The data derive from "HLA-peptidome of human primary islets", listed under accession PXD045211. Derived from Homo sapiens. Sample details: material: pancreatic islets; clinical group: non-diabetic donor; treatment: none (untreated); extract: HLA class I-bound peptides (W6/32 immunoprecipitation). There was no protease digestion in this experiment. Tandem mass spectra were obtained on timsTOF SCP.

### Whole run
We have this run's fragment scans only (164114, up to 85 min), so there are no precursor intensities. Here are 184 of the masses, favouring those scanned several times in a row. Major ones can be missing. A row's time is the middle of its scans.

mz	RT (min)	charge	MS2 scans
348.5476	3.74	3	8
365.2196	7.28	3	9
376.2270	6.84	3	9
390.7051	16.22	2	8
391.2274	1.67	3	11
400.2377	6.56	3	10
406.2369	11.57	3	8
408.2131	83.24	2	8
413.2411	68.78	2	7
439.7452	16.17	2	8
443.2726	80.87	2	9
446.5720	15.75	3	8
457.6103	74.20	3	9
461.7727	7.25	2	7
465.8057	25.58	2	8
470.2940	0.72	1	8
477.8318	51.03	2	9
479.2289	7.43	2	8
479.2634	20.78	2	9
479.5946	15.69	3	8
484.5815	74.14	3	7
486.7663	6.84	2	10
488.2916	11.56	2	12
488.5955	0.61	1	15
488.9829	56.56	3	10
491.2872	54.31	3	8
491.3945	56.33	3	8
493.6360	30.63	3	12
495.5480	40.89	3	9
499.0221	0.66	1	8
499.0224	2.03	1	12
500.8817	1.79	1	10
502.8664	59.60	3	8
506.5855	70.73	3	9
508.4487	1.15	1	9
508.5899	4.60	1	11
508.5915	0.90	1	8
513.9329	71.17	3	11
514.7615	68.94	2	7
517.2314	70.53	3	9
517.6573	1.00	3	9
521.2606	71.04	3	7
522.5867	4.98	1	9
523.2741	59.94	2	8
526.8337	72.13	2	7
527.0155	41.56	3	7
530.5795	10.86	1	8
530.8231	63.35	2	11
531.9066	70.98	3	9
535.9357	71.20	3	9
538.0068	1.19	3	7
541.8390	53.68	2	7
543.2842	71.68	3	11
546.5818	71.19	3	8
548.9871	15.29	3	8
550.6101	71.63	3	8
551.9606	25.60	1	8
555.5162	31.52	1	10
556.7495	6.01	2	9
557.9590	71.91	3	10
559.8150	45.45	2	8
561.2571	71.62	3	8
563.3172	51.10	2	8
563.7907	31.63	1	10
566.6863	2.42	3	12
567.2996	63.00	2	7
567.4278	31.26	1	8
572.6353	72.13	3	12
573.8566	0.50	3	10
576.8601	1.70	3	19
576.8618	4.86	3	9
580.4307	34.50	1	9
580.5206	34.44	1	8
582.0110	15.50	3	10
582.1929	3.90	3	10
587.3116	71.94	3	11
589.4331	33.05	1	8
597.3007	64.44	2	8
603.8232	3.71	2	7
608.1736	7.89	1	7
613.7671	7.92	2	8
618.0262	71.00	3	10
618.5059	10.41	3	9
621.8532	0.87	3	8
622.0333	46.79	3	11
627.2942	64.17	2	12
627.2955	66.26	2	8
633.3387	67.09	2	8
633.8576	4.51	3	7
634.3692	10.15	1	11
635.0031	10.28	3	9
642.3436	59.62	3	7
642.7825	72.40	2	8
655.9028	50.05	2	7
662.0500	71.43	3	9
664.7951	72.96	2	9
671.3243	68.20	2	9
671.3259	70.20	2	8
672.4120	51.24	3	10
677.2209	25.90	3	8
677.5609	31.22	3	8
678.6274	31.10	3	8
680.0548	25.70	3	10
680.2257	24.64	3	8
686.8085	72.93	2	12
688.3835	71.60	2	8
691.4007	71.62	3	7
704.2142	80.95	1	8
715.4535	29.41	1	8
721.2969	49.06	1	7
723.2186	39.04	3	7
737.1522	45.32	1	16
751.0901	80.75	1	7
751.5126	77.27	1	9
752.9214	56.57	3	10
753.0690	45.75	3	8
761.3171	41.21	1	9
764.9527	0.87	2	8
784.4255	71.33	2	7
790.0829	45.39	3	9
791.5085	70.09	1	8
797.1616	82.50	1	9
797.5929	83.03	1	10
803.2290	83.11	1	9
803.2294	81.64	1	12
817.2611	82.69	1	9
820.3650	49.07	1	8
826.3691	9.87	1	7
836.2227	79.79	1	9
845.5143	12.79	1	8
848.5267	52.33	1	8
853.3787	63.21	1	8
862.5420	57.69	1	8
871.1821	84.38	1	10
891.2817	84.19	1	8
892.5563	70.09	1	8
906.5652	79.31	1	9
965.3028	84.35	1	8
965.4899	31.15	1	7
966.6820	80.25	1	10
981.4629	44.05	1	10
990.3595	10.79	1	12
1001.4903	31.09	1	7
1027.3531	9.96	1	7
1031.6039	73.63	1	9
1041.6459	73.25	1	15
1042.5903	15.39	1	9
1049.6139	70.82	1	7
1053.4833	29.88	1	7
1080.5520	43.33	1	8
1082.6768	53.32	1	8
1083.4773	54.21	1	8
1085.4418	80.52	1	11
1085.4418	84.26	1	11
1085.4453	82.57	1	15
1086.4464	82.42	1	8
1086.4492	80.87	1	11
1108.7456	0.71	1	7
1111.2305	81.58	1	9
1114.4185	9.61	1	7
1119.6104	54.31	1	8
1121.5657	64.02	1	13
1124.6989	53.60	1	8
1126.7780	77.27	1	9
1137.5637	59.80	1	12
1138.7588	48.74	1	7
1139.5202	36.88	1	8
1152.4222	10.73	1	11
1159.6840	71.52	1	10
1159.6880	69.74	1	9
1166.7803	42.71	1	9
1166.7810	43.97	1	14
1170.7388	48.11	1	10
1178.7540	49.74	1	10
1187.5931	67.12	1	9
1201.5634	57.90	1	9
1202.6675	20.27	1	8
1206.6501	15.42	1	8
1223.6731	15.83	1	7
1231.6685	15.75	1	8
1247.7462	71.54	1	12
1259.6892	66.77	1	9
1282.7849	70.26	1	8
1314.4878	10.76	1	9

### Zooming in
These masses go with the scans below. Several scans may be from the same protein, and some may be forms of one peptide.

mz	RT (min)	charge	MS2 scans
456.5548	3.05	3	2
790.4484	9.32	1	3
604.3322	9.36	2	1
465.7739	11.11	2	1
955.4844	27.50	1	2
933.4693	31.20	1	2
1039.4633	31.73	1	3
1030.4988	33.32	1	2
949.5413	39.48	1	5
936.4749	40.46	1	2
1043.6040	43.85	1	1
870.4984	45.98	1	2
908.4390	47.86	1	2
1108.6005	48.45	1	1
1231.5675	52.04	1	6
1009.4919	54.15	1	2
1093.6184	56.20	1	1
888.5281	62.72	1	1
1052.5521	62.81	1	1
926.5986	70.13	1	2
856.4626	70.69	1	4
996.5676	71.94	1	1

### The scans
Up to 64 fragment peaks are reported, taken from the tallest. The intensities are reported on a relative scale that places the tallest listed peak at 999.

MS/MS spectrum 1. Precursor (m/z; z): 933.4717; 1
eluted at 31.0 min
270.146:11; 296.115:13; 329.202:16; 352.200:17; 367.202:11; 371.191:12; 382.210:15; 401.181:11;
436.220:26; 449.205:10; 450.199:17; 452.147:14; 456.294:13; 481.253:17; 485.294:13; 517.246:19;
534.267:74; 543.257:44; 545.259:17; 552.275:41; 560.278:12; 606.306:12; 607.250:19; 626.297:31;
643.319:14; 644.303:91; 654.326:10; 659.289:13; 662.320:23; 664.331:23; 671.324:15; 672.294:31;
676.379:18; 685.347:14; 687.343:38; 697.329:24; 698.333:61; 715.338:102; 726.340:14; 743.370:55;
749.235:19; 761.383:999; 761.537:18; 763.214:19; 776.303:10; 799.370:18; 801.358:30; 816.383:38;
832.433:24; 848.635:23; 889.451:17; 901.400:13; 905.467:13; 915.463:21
Peaks accounted for:
  382.210 y3 +YTV
  664.331 y6 +PNA
  761.383 y7 +P
  832.433 y8 +A
  270.146 b3 +TAP
  367.202 b4 +P
  481.253 b5 +N
  552.275 b6 +A
  715.338 b7 +Y
  816.383 b8 +T
  743.370 y7-H2O
  534.267 b6-H2O
  697.329 b7-H2O
  698.333 b7-NH3
  799.370 b8-NH3
  687.343 a7
  915.463 prec-H2O
  450.199 internal NAYT
  543.257 internal PPNAY
  644.303 internal PPNAYT
Proposed peptides:
1. TAPPNAYTV (99%)

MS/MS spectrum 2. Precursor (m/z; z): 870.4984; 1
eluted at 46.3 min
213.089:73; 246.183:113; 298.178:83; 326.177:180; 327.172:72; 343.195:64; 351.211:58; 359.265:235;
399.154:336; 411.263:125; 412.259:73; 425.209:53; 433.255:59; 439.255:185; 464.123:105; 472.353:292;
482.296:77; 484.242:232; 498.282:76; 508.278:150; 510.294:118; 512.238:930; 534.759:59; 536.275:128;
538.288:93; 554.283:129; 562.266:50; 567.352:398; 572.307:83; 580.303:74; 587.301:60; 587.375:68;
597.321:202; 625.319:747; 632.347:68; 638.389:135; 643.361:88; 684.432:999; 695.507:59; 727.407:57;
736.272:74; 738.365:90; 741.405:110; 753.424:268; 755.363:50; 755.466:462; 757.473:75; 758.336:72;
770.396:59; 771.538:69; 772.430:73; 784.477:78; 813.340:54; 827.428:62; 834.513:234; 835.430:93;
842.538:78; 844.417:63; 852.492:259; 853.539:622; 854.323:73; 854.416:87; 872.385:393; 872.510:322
Peaks accounted for:
  246.183 y2 +KV
  359.265 y3 +L
  472.353 y4 +L
  587.375 y5 +D
  684.432 y6 +P
  755.466 y7 +A
  399.154 b4
  512.238 b5 +L
  625.319 b6 +L
  753.424 b7 +K
  484.242 a5
  597.321 a6
  852.492 prec-H2O
  213.089 internal PD
  326.177 internal PDL
  439.255 internal PDLL
  567.352 internal PDLLK
Proposed peptides:
1. DAPDLLKV (99%)

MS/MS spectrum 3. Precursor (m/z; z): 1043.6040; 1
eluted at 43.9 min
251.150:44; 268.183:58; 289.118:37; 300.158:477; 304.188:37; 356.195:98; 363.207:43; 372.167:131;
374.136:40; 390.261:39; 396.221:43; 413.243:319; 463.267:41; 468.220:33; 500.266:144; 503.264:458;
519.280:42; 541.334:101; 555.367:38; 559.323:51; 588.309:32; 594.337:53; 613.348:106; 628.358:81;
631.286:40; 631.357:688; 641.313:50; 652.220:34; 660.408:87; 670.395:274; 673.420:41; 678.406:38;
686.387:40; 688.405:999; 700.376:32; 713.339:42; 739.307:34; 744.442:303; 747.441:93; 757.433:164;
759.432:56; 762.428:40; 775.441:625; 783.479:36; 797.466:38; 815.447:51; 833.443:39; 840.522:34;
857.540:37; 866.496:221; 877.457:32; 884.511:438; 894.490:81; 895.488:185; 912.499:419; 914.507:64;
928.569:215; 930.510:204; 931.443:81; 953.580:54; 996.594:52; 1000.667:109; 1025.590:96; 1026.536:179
Peaks accounted for:
  356.195 y3 +SHI
  503.264 y4 +F
  631.357 y5 +K
  744.442 y6 +L
  857.540 y7 +L
  928.569 y8 +A
  300.158 b3 +DAL
  413.243 b4 +L
  541.334 b5 +K
  688.405 b6 +F
  775.441 b7 +S
  912.499 b8 +H
  251.150 y2-H2O
  613.348 y5-H2O
  670.395 b6-H2O
  757.433 b7-H2O
  894.490 b8-H2O
  895.488 b8-NH3
  660.408 a6
  747.441 a7
  884.511 a8
  1025.590 prec-H2O
  363.207 internal KFS
  372.167 internal FSH
  500.266 internal KFSH
Proposed peptides:
1. DALLKFSHI (99%)

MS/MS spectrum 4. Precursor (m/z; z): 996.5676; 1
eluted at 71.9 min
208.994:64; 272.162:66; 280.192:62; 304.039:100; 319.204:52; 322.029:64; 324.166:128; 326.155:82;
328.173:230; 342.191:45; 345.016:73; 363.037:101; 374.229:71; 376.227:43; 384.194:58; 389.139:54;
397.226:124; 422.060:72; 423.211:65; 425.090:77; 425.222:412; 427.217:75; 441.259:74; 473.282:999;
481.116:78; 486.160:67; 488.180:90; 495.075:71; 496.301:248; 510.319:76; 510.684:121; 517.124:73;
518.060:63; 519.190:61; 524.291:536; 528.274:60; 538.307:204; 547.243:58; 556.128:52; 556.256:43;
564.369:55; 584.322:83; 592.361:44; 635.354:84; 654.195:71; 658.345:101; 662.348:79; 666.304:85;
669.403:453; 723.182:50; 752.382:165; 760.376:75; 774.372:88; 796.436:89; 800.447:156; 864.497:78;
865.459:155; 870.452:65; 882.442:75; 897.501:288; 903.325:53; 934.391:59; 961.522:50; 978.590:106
Peaks accounted for:
  376.227 y3 +MLI
  473.282 y4 +P
  669.403 y6 +PV
  800.447 y7 +M
  897.501 y8 +P
  328.173 b3 +VPM
  425.222 b4 +P
  524.291 b5 +V
  752.382 b7 +PM
  865.459 b8 +L
  397.226 a4
  496.301 a5
  326.155 internal PMP
  342.191 internal PML
  441.259 internal VPML
  538.307 internal PVPML
Proposed peptides:
1. VPMPVPMLI (99%)

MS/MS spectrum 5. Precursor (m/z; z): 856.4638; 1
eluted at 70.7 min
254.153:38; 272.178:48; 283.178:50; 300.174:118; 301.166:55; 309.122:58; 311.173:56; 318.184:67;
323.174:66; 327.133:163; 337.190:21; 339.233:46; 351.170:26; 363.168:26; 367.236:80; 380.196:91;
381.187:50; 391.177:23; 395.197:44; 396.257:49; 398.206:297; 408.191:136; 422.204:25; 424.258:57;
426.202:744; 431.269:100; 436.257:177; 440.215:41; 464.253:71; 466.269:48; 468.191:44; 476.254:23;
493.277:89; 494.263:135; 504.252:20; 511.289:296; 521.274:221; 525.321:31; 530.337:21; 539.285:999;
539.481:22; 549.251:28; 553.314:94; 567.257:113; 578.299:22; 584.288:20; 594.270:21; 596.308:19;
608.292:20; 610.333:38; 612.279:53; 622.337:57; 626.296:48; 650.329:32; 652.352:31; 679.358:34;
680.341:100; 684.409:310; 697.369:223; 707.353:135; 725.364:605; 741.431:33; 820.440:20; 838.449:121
Peaks accounted for:
  318.184 y2 +WI
  431.269 y3 +L
  530.337 y4 +V
  684.409 y6 +PG
  741.431 y7 +G
  327.133 b4
  426.202 b5 +V
  539.285 b6 +L
  725.364 b7 +W
  300.174 y2-H2O
  309.122 b4-H2O
  408.191 b5-H2O
  521.274 b6-H2O
  707.353 b7-H2O
  398.206 a5
  511.289 a6
  697.369 a7
  838.449 prec-H2O
  254.153 internal PGV
  311.173 internal GPGV
  367.236 internal PGVL
  553.314 internal PGVLW
Proposed peptides:
1. DGPGVLWI (99%)

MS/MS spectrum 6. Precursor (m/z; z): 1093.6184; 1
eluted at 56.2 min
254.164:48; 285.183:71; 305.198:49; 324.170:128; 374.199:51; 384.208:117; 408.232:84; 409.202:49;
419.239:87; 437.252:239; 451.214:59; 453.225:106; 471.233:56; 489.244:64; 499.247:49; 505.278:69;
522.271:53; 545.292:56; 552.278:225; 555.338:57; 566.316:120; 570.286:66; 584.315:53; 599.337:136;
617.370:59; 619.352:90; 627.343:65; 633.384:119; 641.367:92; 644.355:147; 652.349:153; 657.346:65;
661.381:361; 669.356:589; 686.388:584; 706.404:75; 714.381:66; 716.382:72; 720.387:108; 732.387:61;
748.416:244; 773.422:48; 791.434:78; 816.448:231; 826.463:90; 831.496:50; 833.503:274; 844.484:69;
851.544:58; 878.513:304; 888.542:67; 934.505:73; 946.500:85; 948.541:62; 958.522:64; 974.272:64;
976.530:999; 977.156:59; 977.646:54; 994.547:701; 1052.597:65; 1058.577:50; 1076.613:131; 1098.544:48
Peaks accounted for:
  686.388 y6
  408.232 b3 +FLF
  505.278 b4 +P
  661.381 b5 +R
  748.416 b6 +S
  976.530 b8 +ID
  669.356 y6-NH3
  816.448 y7-NH3
  644.355 b5-NH3
  844.484 b7-NH3
  958.522 b8-H2O
  633.384 a5
  948.541 a8
  254.164 internal PR
Proposed peptides:
1. FLFPRSIDV (99%)

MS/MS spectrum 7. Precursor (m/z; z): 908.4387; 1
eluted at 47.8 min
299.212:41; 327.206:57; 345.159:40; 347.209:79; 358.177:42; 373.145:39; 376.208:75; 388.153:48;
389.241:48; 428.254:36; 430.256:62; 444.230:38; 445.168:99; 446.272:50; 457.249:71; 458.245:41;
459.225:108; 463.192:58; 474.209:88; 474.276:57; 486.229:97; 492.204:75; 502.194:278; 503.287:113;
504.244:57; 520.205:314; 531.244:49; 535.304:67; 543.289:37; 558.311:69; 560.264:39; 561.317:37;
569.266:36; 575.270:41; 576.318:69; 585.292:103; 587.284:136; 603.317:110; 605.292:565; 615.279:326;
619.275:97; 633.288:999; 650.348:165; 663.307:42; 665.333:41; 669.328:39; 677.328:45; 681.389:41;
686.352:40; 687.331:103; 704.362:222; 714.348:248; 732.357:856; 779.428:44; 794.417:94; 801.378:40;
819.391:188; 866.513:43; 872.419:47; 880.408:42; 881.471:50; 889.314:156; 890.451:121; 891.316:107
Peaks accounted for:
  389.241 y4
  503.287 y6 +GG
  650.348 y7 +F
  463.192 b4
  520.205 b5 +G
  633.288 b6 +L
  732.357 b7 +V
  819.391 b8 +S
  428.254 y5-H2O
  445.168 b4-H2O
  502.194 b5-H2O
  615.279 b6-H2O
  714.348 b7-H2O
  801.378 b8-H2O
  492.204 a5
  605.292 a6
  704.362 a7
  327.206 internal GGLV
Proposed peptides:
1. EEFGGLVSA (99%)

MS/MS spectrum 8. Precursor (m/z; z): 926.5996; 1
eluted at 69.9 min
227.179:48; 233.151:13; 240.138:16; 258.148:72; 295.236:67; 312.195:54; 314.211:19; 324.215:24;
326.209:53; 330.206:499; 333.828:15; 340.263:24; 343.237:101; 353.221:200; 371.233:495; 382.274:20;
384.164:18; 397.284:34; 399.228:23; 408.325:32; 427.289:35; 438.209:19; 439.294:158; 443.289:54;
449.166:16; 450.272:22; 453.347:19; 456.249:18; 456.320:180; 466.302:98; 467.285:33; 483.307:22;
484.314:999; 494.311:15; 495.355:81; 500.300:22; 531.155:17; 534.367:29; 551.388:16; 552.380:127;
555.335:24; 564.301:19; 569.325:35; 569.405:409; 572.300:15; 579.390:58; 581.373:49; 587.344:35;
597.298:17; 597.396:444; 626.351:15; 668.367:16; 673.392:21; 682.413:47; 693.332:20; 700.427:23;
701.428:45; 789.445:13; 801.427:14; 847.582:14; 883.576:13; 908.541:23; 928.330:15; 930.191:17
Peaks accounted for:
  233.151 y2 +TI
  330.206 y3 +P
  443.289 y4 +L
  500.300 y5 +G
  587.344 y6 +S
  700.427 y7 +I
  227.179 b2 +LL
  340.263 b3 +I
  427.289 b4 +S
  484.314 b5 +G
  597.396 b6 +L
  312.195 y3-H2O
  569.325 y6-H2O
  682.413 y7-H2O
  466.302 b5-H2O
  579.390 b6-H2O
  456.320 a5
  569.405 a6
  240.138 internal ISG-H2O
  258.148 internal ISG
  314.211 internal LIS
  371.233 internal LISG
Proposed peptides:
1. LLISGLPTI (85%)
2. IIGSLIPTI (15%)

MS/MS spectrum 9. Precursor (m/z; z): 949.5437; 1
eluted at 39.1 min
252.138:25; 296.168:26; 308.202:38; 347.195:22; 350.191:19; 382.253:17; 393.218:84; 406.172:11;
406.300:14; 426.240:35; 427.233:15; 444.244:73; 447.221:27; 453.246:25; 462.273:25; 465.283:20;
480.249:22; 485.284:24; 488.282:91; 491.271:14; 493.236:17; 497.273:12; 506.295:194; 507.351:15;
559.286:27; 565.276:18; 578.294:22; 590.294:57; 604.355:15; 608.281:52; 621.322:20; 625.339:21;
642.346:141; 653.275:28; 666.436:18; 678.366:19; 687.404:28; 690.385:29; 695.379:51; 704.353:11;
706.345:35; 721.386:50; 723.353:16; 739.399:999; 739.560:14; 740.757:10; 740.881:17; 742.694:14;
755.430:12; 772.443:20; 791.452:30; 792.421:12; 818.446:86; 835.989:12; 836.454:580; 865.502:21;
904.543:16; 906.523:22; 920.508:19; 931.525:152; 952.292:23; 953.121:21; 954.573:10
Peaks accounted for:
  347.195 y3 +SQI
  444.244 y4 +P
  642.346 y6 +PT
  739.399 y7 +P
  836.454 y8 +P
  308.202 b3 +LPP
  506.295 b5 +PT
  690.385 b7 +PS
  818.446 b8 +Q
  426.240 y4-H2O
  721.386 y7-H2O
  488.282 b5-H2O
  931.525 prec-H2O
  393.218 internal PPPT
  480.249 internal PPTPS
Proposed peptides:
1. LPPPTPSQI (99%)

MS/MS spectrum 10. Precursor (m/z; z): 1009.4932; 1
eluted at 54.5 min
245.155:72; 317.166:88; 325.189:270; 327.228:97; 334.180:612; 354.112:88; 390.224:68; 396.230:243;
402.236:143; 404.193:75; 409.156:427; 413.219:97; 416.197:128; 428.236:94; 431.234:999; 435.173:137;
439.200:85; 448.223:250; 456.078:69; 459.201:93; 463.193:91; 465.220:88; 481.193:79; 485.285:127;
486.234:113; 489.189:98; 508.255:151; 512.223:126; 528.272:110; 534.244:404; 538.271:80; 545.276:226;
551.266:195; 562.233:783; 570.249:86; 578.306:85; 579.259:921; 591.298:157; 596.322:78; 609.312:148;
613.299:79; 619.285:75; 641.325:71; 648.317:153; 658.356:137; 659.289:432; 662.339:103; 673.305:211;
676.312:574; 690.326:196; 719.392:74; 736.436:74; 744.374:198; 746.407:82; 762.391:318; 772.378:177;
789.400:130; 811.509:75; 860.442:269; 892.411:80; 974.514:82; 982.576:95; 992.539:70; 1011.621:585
Peaks accounted for:
  431.234 y4
  545.276 y5 +N
  334.180 b3 +VAY
  465.220 b4 +M
  579.259 b5 +N
  676.312 b6 +P
  789.400 b7 +I
  860.442 b8 +A
  413.219 y4-H2O
  562.233 b5-NH3
  659.289 b6-NH3
  772.378 b7-NH3
  551.266 a5
  648.317 a6
  325.189 internal NPI
  396.230 internal NPIA
  409.156 internal YMN
Proposed peptides:
1. VAYMNPIAM (95%)

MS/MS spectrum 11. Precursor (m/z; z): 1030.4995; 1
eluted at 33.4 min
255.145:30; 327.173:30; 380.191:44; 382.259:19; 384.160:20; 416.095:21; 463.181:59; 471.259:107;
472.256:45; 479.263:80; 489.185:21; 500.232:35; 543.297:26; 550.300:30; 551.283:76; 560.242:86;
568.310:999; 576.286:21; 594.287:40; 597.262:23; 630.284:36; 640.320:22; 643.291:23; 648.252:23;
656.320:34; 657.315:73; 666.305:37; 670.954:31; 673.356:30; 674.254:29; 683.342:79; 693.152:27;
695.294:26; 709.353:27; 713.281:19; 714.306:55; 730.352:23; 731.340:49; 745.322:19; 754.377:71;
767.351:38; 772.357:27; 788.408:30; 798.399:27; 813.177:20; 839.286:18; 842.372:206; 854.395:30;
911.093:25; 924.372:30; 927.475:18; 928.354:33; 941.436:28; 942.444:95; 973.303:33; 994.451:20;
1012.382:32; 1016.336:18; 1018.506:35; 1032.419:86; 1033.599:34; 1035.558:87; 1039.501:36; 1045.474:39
Peaks accounted for:
  471.259 y5
  568.310 y6 +P
  683.342 y7 +D
  754.377 y8 +A
  463.181 b4
  560.242 b5 +P
  714.306 b7 +PG
  842.372 b8 +Q
  941.436 b9 +V
  551.283 y6-NH3
  666.305 y7-NH3
  380.191 internal PPGQ
  479.263 internal PPGQV
  472.256 y5 isotope
Proposed peptides:
1. FEADPPGQVA (99%)

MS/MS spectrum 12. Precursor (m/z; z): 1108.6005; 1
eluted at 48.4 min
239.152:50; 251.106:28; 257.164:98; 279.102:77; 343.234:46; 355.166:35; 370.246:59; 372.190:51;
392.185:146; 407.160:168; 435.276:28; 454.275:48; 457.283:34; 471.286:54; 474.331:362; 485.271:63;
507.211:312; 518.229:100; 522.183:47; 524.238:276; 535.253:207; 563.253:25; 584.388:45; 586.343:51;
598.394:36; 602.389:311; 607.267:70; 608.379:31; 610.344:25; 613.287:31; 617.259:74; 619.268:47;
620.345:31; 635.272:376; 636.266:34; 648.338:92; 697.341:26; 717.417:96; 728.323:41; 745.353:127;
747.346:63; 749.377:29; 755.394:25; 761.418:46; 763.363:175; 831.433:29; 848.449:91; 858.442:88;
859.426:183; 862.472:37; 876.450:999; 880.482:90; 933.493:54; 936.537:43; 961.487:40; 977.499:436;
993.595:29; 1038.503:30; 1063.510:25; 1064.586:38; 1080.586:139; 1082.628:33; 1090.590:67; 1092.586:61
Peaks accounted for:
  474.331 y4
  602.389 y5 +Q
  717.417 y6 +D
  880.482 y7 +Y
  392.185 b3 +DIY
  507.211 b4 +D
  635.272 b5 +Q
  763.363 b6 +K
  876.450 b7 +L
  977.499 b8 +T
  862.472 y7-H2O
  617.259 b5-H2O
  745.353 b6-H2O
  858.442 b7-H2O
  859.426 b7-NH3
  607.267 a5
  848.449 a7
  1090.590 prec-H2O
  251.106 internal YD-CO
  257.164 internal QK
  279.102 internal YD
  343.234 internal KLT
  370.246 internal QKL
  372.190 internal DQK
  407.160 internal YDQ
  485.271 internal DQKL
  535.253 internal YDQK
  636.266 b5 isotope
Proposed peptides:
1. DIYDQKLTL (99%)

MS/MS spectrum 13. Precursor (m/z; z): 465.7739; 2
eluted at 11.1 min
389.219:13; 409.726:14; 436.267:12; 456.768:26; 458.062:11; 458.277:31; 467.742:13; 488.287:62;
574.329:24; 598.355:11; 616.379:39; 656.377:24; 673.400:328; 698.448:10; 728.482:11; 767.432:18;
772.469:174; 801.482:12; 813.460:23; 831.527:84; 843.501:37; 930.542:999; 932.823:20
Peaks accounted for:
  389.219 y3 +RDV
  488.287 y4 +V
  616.379 y5 +K
  673.400 y6 +G
  772.469 y7 +V
  843.501 y8 +A
  698.448 b7
  813.460 b8 +D
  598.355 y5-H2O
  656.377 y6-NH3
  456.768 prec-H2O++
  930.542 prec
Proposed peptides:
1. SAVGKVRDV (99%)

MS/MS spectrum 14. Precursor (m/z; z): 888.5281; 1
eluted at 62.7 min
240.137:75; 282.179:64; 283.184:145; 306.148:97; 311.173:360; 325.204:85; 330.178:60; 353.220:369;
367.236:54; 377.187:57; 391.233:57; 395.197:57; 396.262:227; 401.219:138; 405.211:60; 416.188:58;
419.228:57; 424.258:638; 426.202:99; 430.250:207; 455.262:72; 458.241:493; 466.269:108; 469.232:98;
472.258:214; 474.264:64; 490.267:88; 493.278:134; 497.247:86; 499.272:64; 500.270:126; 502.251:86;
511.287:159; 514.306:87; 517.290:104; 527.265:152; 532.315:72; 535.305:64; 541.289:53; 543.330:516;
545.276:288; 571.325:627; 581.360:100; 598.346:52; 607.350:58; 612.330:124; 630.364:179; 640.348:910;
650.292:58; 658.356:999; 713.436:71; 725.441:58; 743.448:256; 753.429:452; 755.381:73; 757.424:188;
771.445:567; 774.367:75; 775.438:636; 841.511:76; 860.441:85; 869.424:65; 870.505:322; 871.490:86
Peaks accounted for:
  607.350 y6
  775.438 y8 +PA
  282.179 b3 +IPA
  353.220 b4 +A
  424.258 b5 +A
  571.325 b6 +F
  658.356 b7 +S
  771.445 b8 +L
  757.424 y8-H2O
  640.348 b7-H2O
  753.429 b8-H2O
  396.262 a5
  543.330 a6
  630.364 a7
  743.448 a8
  870.505 prec-H2O
  871.490 prec-NH3
  240.137 internal PAA
  306.148 internal AFS
  311.173 internal PAAA
  377.187 internal AAFS
  419.228 internal AFSL
  458.241 internal PAAAF
  545.276 internal PAAAFS
Proposed peptides:
1. IPAAAFSLV (99%)

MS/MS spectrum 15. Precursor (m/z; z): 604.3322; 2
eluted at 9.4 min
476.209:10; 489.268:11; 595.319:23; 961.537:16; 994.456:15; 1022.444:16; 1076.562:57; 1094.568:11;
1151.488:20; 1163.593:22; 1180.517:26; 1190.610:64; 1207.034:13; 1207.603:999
Peaks accounted for:
  489.268 y4
  961.537 b8
  1076.562 b9 +D
  595.319 prec-H2O++
Proposed peptides:
1. TRNPHLNKDL (90%)

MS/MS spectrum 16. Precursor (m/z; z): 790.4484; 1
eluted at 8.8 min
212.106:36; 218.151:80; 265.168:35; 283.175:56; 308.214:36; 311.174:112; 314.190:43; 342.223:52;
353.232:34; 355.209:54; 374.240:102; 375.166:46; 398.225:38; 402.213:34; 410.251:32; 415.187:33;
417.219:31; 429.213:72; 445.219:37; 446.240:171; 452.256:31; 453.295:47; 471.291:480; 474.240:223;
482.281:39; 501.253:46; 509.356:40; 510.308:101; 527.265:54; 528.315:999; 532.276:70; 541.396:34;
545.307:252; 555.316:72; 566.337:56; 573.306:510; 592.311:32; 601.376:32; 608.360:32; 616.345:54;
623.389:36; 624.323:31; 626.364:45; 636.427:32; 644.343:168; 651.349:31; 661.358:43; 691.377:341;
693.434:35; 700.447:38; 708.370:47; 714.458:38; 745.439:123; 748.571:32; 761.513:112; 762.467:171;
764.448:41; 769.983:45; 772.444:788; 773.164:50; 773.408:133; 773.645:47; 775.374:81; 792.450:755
Peaks accounted for:
  218.151 y2 +AK
  374.240 y4 +GV
  471.291 y5 +P
  528.315 y6 +G
  691.377 y7 +Y
  417.219 b4
  474.240 b5 +G
  573.306 b6 +V
  644.343 b7 +A
  446.240 a5
  545.307 a6
  616.345 a7
  772.444 prec-H2O
  773.408 prec-NH3
  212.106 internal GPG
  311.174 internal GPGV
  375.166 internal YGPG
Proposed peptides:
1. VYGPGVAK (99%)

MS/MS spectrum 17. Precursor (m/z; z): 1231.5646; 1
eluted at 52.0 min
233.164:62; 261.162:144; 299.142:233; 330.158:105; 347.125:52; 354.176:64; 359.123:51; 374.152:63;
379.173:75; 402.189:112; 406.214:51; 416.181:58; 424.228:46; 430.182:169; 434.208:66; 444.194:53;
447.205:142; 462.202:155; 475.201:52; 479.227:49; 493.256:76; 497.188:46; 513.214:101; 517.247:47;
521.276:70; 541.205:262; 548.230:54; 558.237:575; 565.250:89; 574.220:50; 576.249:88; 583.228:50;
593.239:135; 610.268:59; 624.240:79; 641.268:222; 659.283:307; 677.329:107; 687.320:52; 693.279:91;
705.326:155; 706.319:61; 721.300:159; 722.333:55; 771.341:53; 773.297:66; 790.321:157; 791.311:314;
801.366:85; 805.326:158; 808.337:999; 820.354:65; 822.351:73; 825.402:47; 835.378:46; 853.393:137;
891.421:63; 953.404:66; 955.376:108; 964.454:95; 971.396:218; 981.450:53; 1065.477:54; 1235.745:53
Peaks accounted for:
  379.173 y3 +QTM
  624.240 y5 +NM
  808.337 y7 +PS
  971.396 y8 +Y
  261.162 b2 +FI
  424.228 b3 +Y
  521.276 b4 +P
  722.333 b6 +SN
  853.393 b7 +M
  981.450 b8 +Q
  693.279 y6-H2O
  790.321 y7-H2O
  791.311 y7-NH3
  953.404 y8-H2O
  705.326 b6-NH3
  835.378 b7-H2O
  964.454 b8-NH3
  1065.477 b9-NH3
  233.164 a2
  825.402 a7
  374.152 internal NMQ
  430.182 internal PSNM
  462.202 internal YPSN
  475.201 internal NMQT
  558.237 internal PSNMQ
  659.283 internal PSNMQT
  706.319 b6-NH3 isotope
Proposed peptides:
1. FIYPSNMQTM (99%)

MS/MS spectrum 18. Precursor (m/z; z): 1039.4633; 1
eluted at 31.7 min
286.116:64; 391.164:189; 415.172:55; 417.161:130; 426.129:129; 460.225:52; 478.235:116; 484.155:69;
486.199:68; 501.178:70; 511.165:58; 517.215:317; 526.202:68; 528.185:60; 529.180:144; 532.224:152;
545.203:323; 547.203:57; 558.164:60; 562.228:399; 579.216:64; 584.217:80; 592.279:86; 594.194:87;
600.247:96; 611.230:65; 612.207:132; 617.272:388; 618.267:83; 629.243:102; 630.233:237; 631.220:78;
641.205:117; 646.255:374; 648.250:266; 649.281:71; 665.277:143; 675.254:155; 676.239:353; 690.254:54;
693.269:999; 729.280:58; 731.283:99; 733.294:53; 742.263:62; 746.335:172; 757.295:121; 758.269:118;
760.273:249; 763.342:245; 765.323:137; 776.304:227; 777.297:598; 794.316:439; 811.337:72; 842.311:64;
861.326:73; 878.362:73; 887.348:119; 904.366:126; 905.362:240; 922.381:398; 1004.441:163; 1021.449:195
Peaks accounted for:
  478.235 y4
  592.279 y5 +N
  763.342 y7 +NG
  391.164 b3 +FEN
  562.228 b5 +GN
  693.269 b6 +M
  794.316 b7 +T
  922.381 b8 +Q
  460.225 y4-H2O
  545.203 b5-NH3
  675.254 b6-H2O
  676.239 b6-NH3
  776.304 b7-H2O
  777.297 b7-NH3
  904.366 b8-H2O
  665.277 a6
  1021.449 prec-H2O
  286.116 internal NGN
  417.161 internal NGNM
Proposed peptides:
1. FENGNMTQV (99%)

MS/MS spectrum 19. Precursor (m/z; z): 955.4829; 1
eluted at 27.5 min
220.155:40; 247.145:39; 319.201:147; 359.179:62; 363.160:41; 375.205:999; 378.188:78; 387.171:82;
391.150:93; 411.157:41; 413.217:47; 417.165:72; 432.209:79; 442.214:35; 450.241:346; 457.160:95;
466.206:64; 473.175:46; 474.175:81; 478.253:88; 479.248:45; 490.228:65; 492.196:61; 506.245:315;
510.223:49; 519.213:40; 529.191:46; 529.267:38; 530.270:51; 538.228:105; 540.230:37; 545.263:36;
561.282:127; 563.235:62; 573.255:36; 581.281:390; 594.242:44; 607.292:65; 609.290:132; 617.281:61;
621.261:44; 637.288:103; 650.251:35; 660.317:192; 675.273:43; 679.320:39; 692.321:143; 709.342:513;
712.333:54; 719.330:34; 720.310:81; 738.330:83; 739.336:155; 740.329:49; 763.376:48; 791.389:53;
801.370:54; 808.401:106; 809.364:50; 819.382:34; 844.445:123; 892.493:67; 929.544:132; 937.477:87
Peaks accounted for:
  319.201 y3 +TAK
  450.241 y4 +M
  581.281 y5 +M
  709.342 y6 +Q
  808.401 y7 +V
  247.145 b2 +FV
  375.205 b3 +Q
  506.245 b4 +M
  637.288 b5 +M
  738.330 b6 +T
  809.364 b7 +A
  692.321 y6-NH3
  478.253 a4
  609.290 a5
  937.477 prec-H2O
  359.179 internal VQM
  391.150 internal QMM
  492.196 internal QMMT
  479.248 a4 isotope
Proposed peptides:
1. FVQMMTAK (99%)

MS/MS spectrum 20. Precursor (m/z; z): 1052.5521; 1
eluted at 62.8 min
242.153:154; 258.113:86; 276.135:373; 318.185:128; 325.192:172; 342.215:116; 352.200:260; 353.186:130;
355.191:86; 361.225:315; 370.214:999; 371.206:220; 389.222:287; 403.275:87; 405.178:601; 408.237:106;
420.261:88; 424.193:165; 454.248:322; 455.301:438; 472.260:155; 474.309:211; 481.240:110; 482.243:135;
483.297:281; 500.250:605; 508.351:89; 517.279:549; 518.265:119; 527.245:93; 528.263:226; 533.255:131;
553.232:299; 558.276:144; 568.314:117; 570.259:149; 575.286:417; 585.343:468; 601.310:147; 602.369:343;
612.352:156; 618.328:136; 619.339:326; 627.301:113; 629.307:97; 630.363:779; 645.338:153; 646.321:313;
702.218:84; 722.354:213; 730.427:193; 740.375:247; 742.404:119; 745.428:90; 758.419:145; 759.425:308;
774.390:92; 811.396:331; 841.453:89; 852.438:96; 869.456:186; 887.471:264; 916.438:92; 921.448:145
Peaks accounted for:
  570.259 y4
  740.375 y6 +GI
  811.396 y7 +A
  242.153 b2 +IQ
  370.214 b4 +AG
  483.297 b5 +I
  630.363 b6 +F
  758.419 b7 +Q
  887.471 b8 +E
  405.178 y3-H2O
  553.232 y4-NH3
  722.354 y6-H2O
  921.448 y8-H2O
  352.200 b4-H2O
  353.186 b4-NH3
  612.352 b6-H2O
  869.456 b8-H2O
  342.215 a4
  455.301 a5
  602.369 a6
  730.427 a7
  318.185 internal GIF
  389.222 internal IFQ
  518.265 internal IFQE
Proposed peptides:
1. IQAGIFQEF (99%)

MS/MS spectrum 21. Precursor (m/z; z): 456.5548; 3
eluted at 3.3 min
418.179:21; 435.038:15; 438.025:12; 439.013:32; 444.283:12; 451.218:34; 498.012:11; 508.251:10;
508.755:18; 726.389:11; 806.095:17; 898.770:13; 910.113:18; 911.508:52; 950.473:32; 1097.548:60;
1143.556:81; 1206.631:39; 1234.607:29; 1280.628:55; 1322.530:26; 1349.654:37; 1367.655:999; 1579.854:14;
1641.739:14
Peaks accounted for:
  508.251 y8++
  1143.556 y9 +Q
  1280.628 y10 +H
  950.473 b8
  1097.548 b9 +F
  1234.607 b10 +H
  1367.655 prec
Proposed peptides:
1. SHQKRTPDFHD (99%)

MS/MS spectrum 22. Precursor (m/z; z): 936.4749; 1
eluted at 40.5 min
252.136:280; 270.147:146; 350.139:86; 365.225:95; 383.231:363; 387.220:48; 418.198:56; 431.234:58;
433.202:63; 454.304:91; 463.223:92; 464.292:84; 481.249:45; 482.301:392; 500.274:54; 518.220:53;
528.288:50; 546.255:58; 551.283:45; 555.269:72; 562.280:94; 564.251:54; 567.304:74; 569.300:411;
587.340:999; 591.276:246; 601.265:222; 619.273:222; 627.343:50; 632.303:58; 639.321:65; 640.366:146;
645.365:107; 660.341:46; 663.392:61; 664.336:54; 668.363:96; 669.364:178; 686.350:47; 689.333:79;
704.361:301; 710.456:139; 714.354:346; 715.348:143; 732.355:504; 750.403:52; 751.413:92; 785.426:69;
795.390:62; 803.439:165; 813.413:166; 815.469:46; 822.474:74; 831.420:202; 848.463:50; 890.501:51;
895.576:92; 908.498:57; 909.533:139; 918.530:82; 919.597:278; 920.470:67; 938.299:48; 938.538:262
Peaks accounted for:
  587.340 y6
  750.403 y7 +Y
  350.139 b3 +GEY
  518.220 b5 +PA
  619.273 b6 +T
  732.355 b7 +L
  831.420 b8 +V
  601.265 b6-H2O
  813.413 b8-H2O
  591.276 a6
  704.361 a7
  803.439 a8
  252.136 internal PAT-H2O
  270.147 internal PAT
  383.231 internal PATL
  433.202 internal YPAT
  482.301 internal PATLV
Proposed peptides:
1. GEYPATLVS (99%)

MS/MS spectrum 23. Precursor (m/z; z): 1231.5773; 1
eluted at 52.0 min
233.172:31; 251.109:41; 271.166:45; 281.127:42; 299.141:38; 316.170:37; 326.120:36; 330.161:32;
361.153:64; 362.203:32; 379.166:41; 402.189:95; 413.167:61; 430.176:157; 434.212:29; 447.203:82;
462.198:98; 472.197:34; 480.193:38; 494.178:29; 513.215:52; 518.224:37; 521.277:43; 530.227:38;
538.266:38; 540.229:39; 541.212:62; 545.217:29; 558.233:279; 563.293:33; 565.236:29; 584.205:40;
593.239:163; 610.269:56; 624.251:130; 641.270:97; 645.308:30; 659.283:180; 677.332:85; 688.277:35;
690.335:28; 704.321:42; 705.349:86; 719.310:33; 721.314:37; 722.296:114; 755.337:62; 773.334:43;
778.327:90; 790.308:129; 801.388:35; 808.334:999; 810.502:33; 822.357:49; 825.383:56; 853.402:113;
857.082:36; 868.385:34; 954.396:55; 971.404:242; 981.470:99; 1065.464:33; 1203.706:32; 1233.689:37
The same precursor as scan 17 and at about the same time. Recurring here: that scan's b4, b7, b8, y3, y5, y7 and y8.
Peaks accounted for:
  251.109 y2 +TM
  379.166 y3 +Q
  624.251 y5 +NM
  808.334 y7 +PS
  971.404 y8 +Y
  521.277 b4
  853.402 b7 +SNM
  981.470 b8 +Q
  361.153 y3-H2O
  790.308 y7-H2O
  954.396 y8-NH3
  705.349 b6-NH3
  1065.464 b9-NH3
  233.172 a2
  281.127 internal PSN-H2O
  299.141 internal PSN
  430.176 internal PSNM
  462.198 internal YPSN
  558.233 internal PSNMQ
  659.283 internal PSNMQT
Proposed peptides:
1. FIYPSNMQTM (90%)

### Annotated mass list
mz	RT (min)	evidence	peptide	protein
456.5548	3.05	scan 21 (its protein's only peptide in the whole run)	SHQKRTPDFHD	COX7B (rests on one peptide)
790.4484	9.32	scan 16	VYGPGVAK	FLNA
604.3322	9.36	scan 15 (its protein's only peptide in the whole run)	TRNPHLNKDL	ME1 (rests on one peptide)
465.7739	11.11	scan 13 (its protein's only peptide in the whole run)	SAVGKVRDV	RBM23 (rests on one peptide)
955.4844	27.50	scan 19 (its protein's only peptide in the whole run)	FVQMMTAK	CALM1 (rests on one peptide)
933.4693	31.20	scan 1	TAPPNAYTV	DDOST
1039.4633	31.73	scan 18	FENGNMTQV	CNN3
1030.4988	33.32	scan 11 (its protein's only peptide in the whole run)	FEADPPGQVA	DNPH1 (rests on one peptide)
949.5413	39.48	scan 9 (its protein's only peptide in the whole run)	LPPPTPSQI	TUT7 (rests on one peptide)
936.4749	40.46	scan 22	GEYPATLVS	NUFIP2
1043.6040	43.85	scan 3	DALLKFSHI	TMBIM6
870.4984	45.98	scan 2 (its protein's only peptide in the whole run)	DAPDLLKV	SLC34A2 (rests on one peptide)
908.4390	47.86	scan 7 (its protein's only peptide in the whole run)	EEFGGLVSA	WDFY3 (rests on one peptide)
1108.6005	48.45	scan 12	DIYDQKLTL	CNN3
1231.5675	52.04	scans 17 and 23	FIYPSNMQTM	NUFIP2
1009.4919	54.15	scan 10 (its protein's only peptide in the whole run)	VAYMNPIAM	FAM133A (or a close relative) (rests on one peptide)
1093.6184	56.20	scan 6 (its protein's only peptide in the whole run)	FLFPRSIDV	TMEM106B (rests on one peptide)
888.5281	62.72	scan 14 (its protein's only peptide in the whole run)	IPAAAFSLV	MAP3K14 (rests on one peptide)
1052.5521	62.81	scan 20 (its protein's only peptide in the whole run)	IQAGIFQEF	RAD1 (rests on one peptide)
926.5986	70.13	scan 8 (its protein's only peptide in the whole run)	LLISGLPTI	HUWE1 (rests on one peptide)
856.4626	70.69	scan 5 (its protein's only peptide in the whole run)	DGPGVLWI	SLFN5 (rests on one peptide)
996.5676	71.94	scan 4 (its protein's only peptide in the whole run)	VPMPVPMLI	ZMYM4 (rests on one peptide)

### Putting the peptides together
- Scans 12 and 18: 2 peptides of Calponin-3 (CNN3, Q15417). These scans cover residues 110-118 and 227-235 of its 329 residues.
- Scans 17, 22 and 23: 2 peptides of FMR1-interacting protein NUFIP2 (NUFIP2, Q7Z417). These scans cover residues 472-481 and 538-546 of its 695 residues.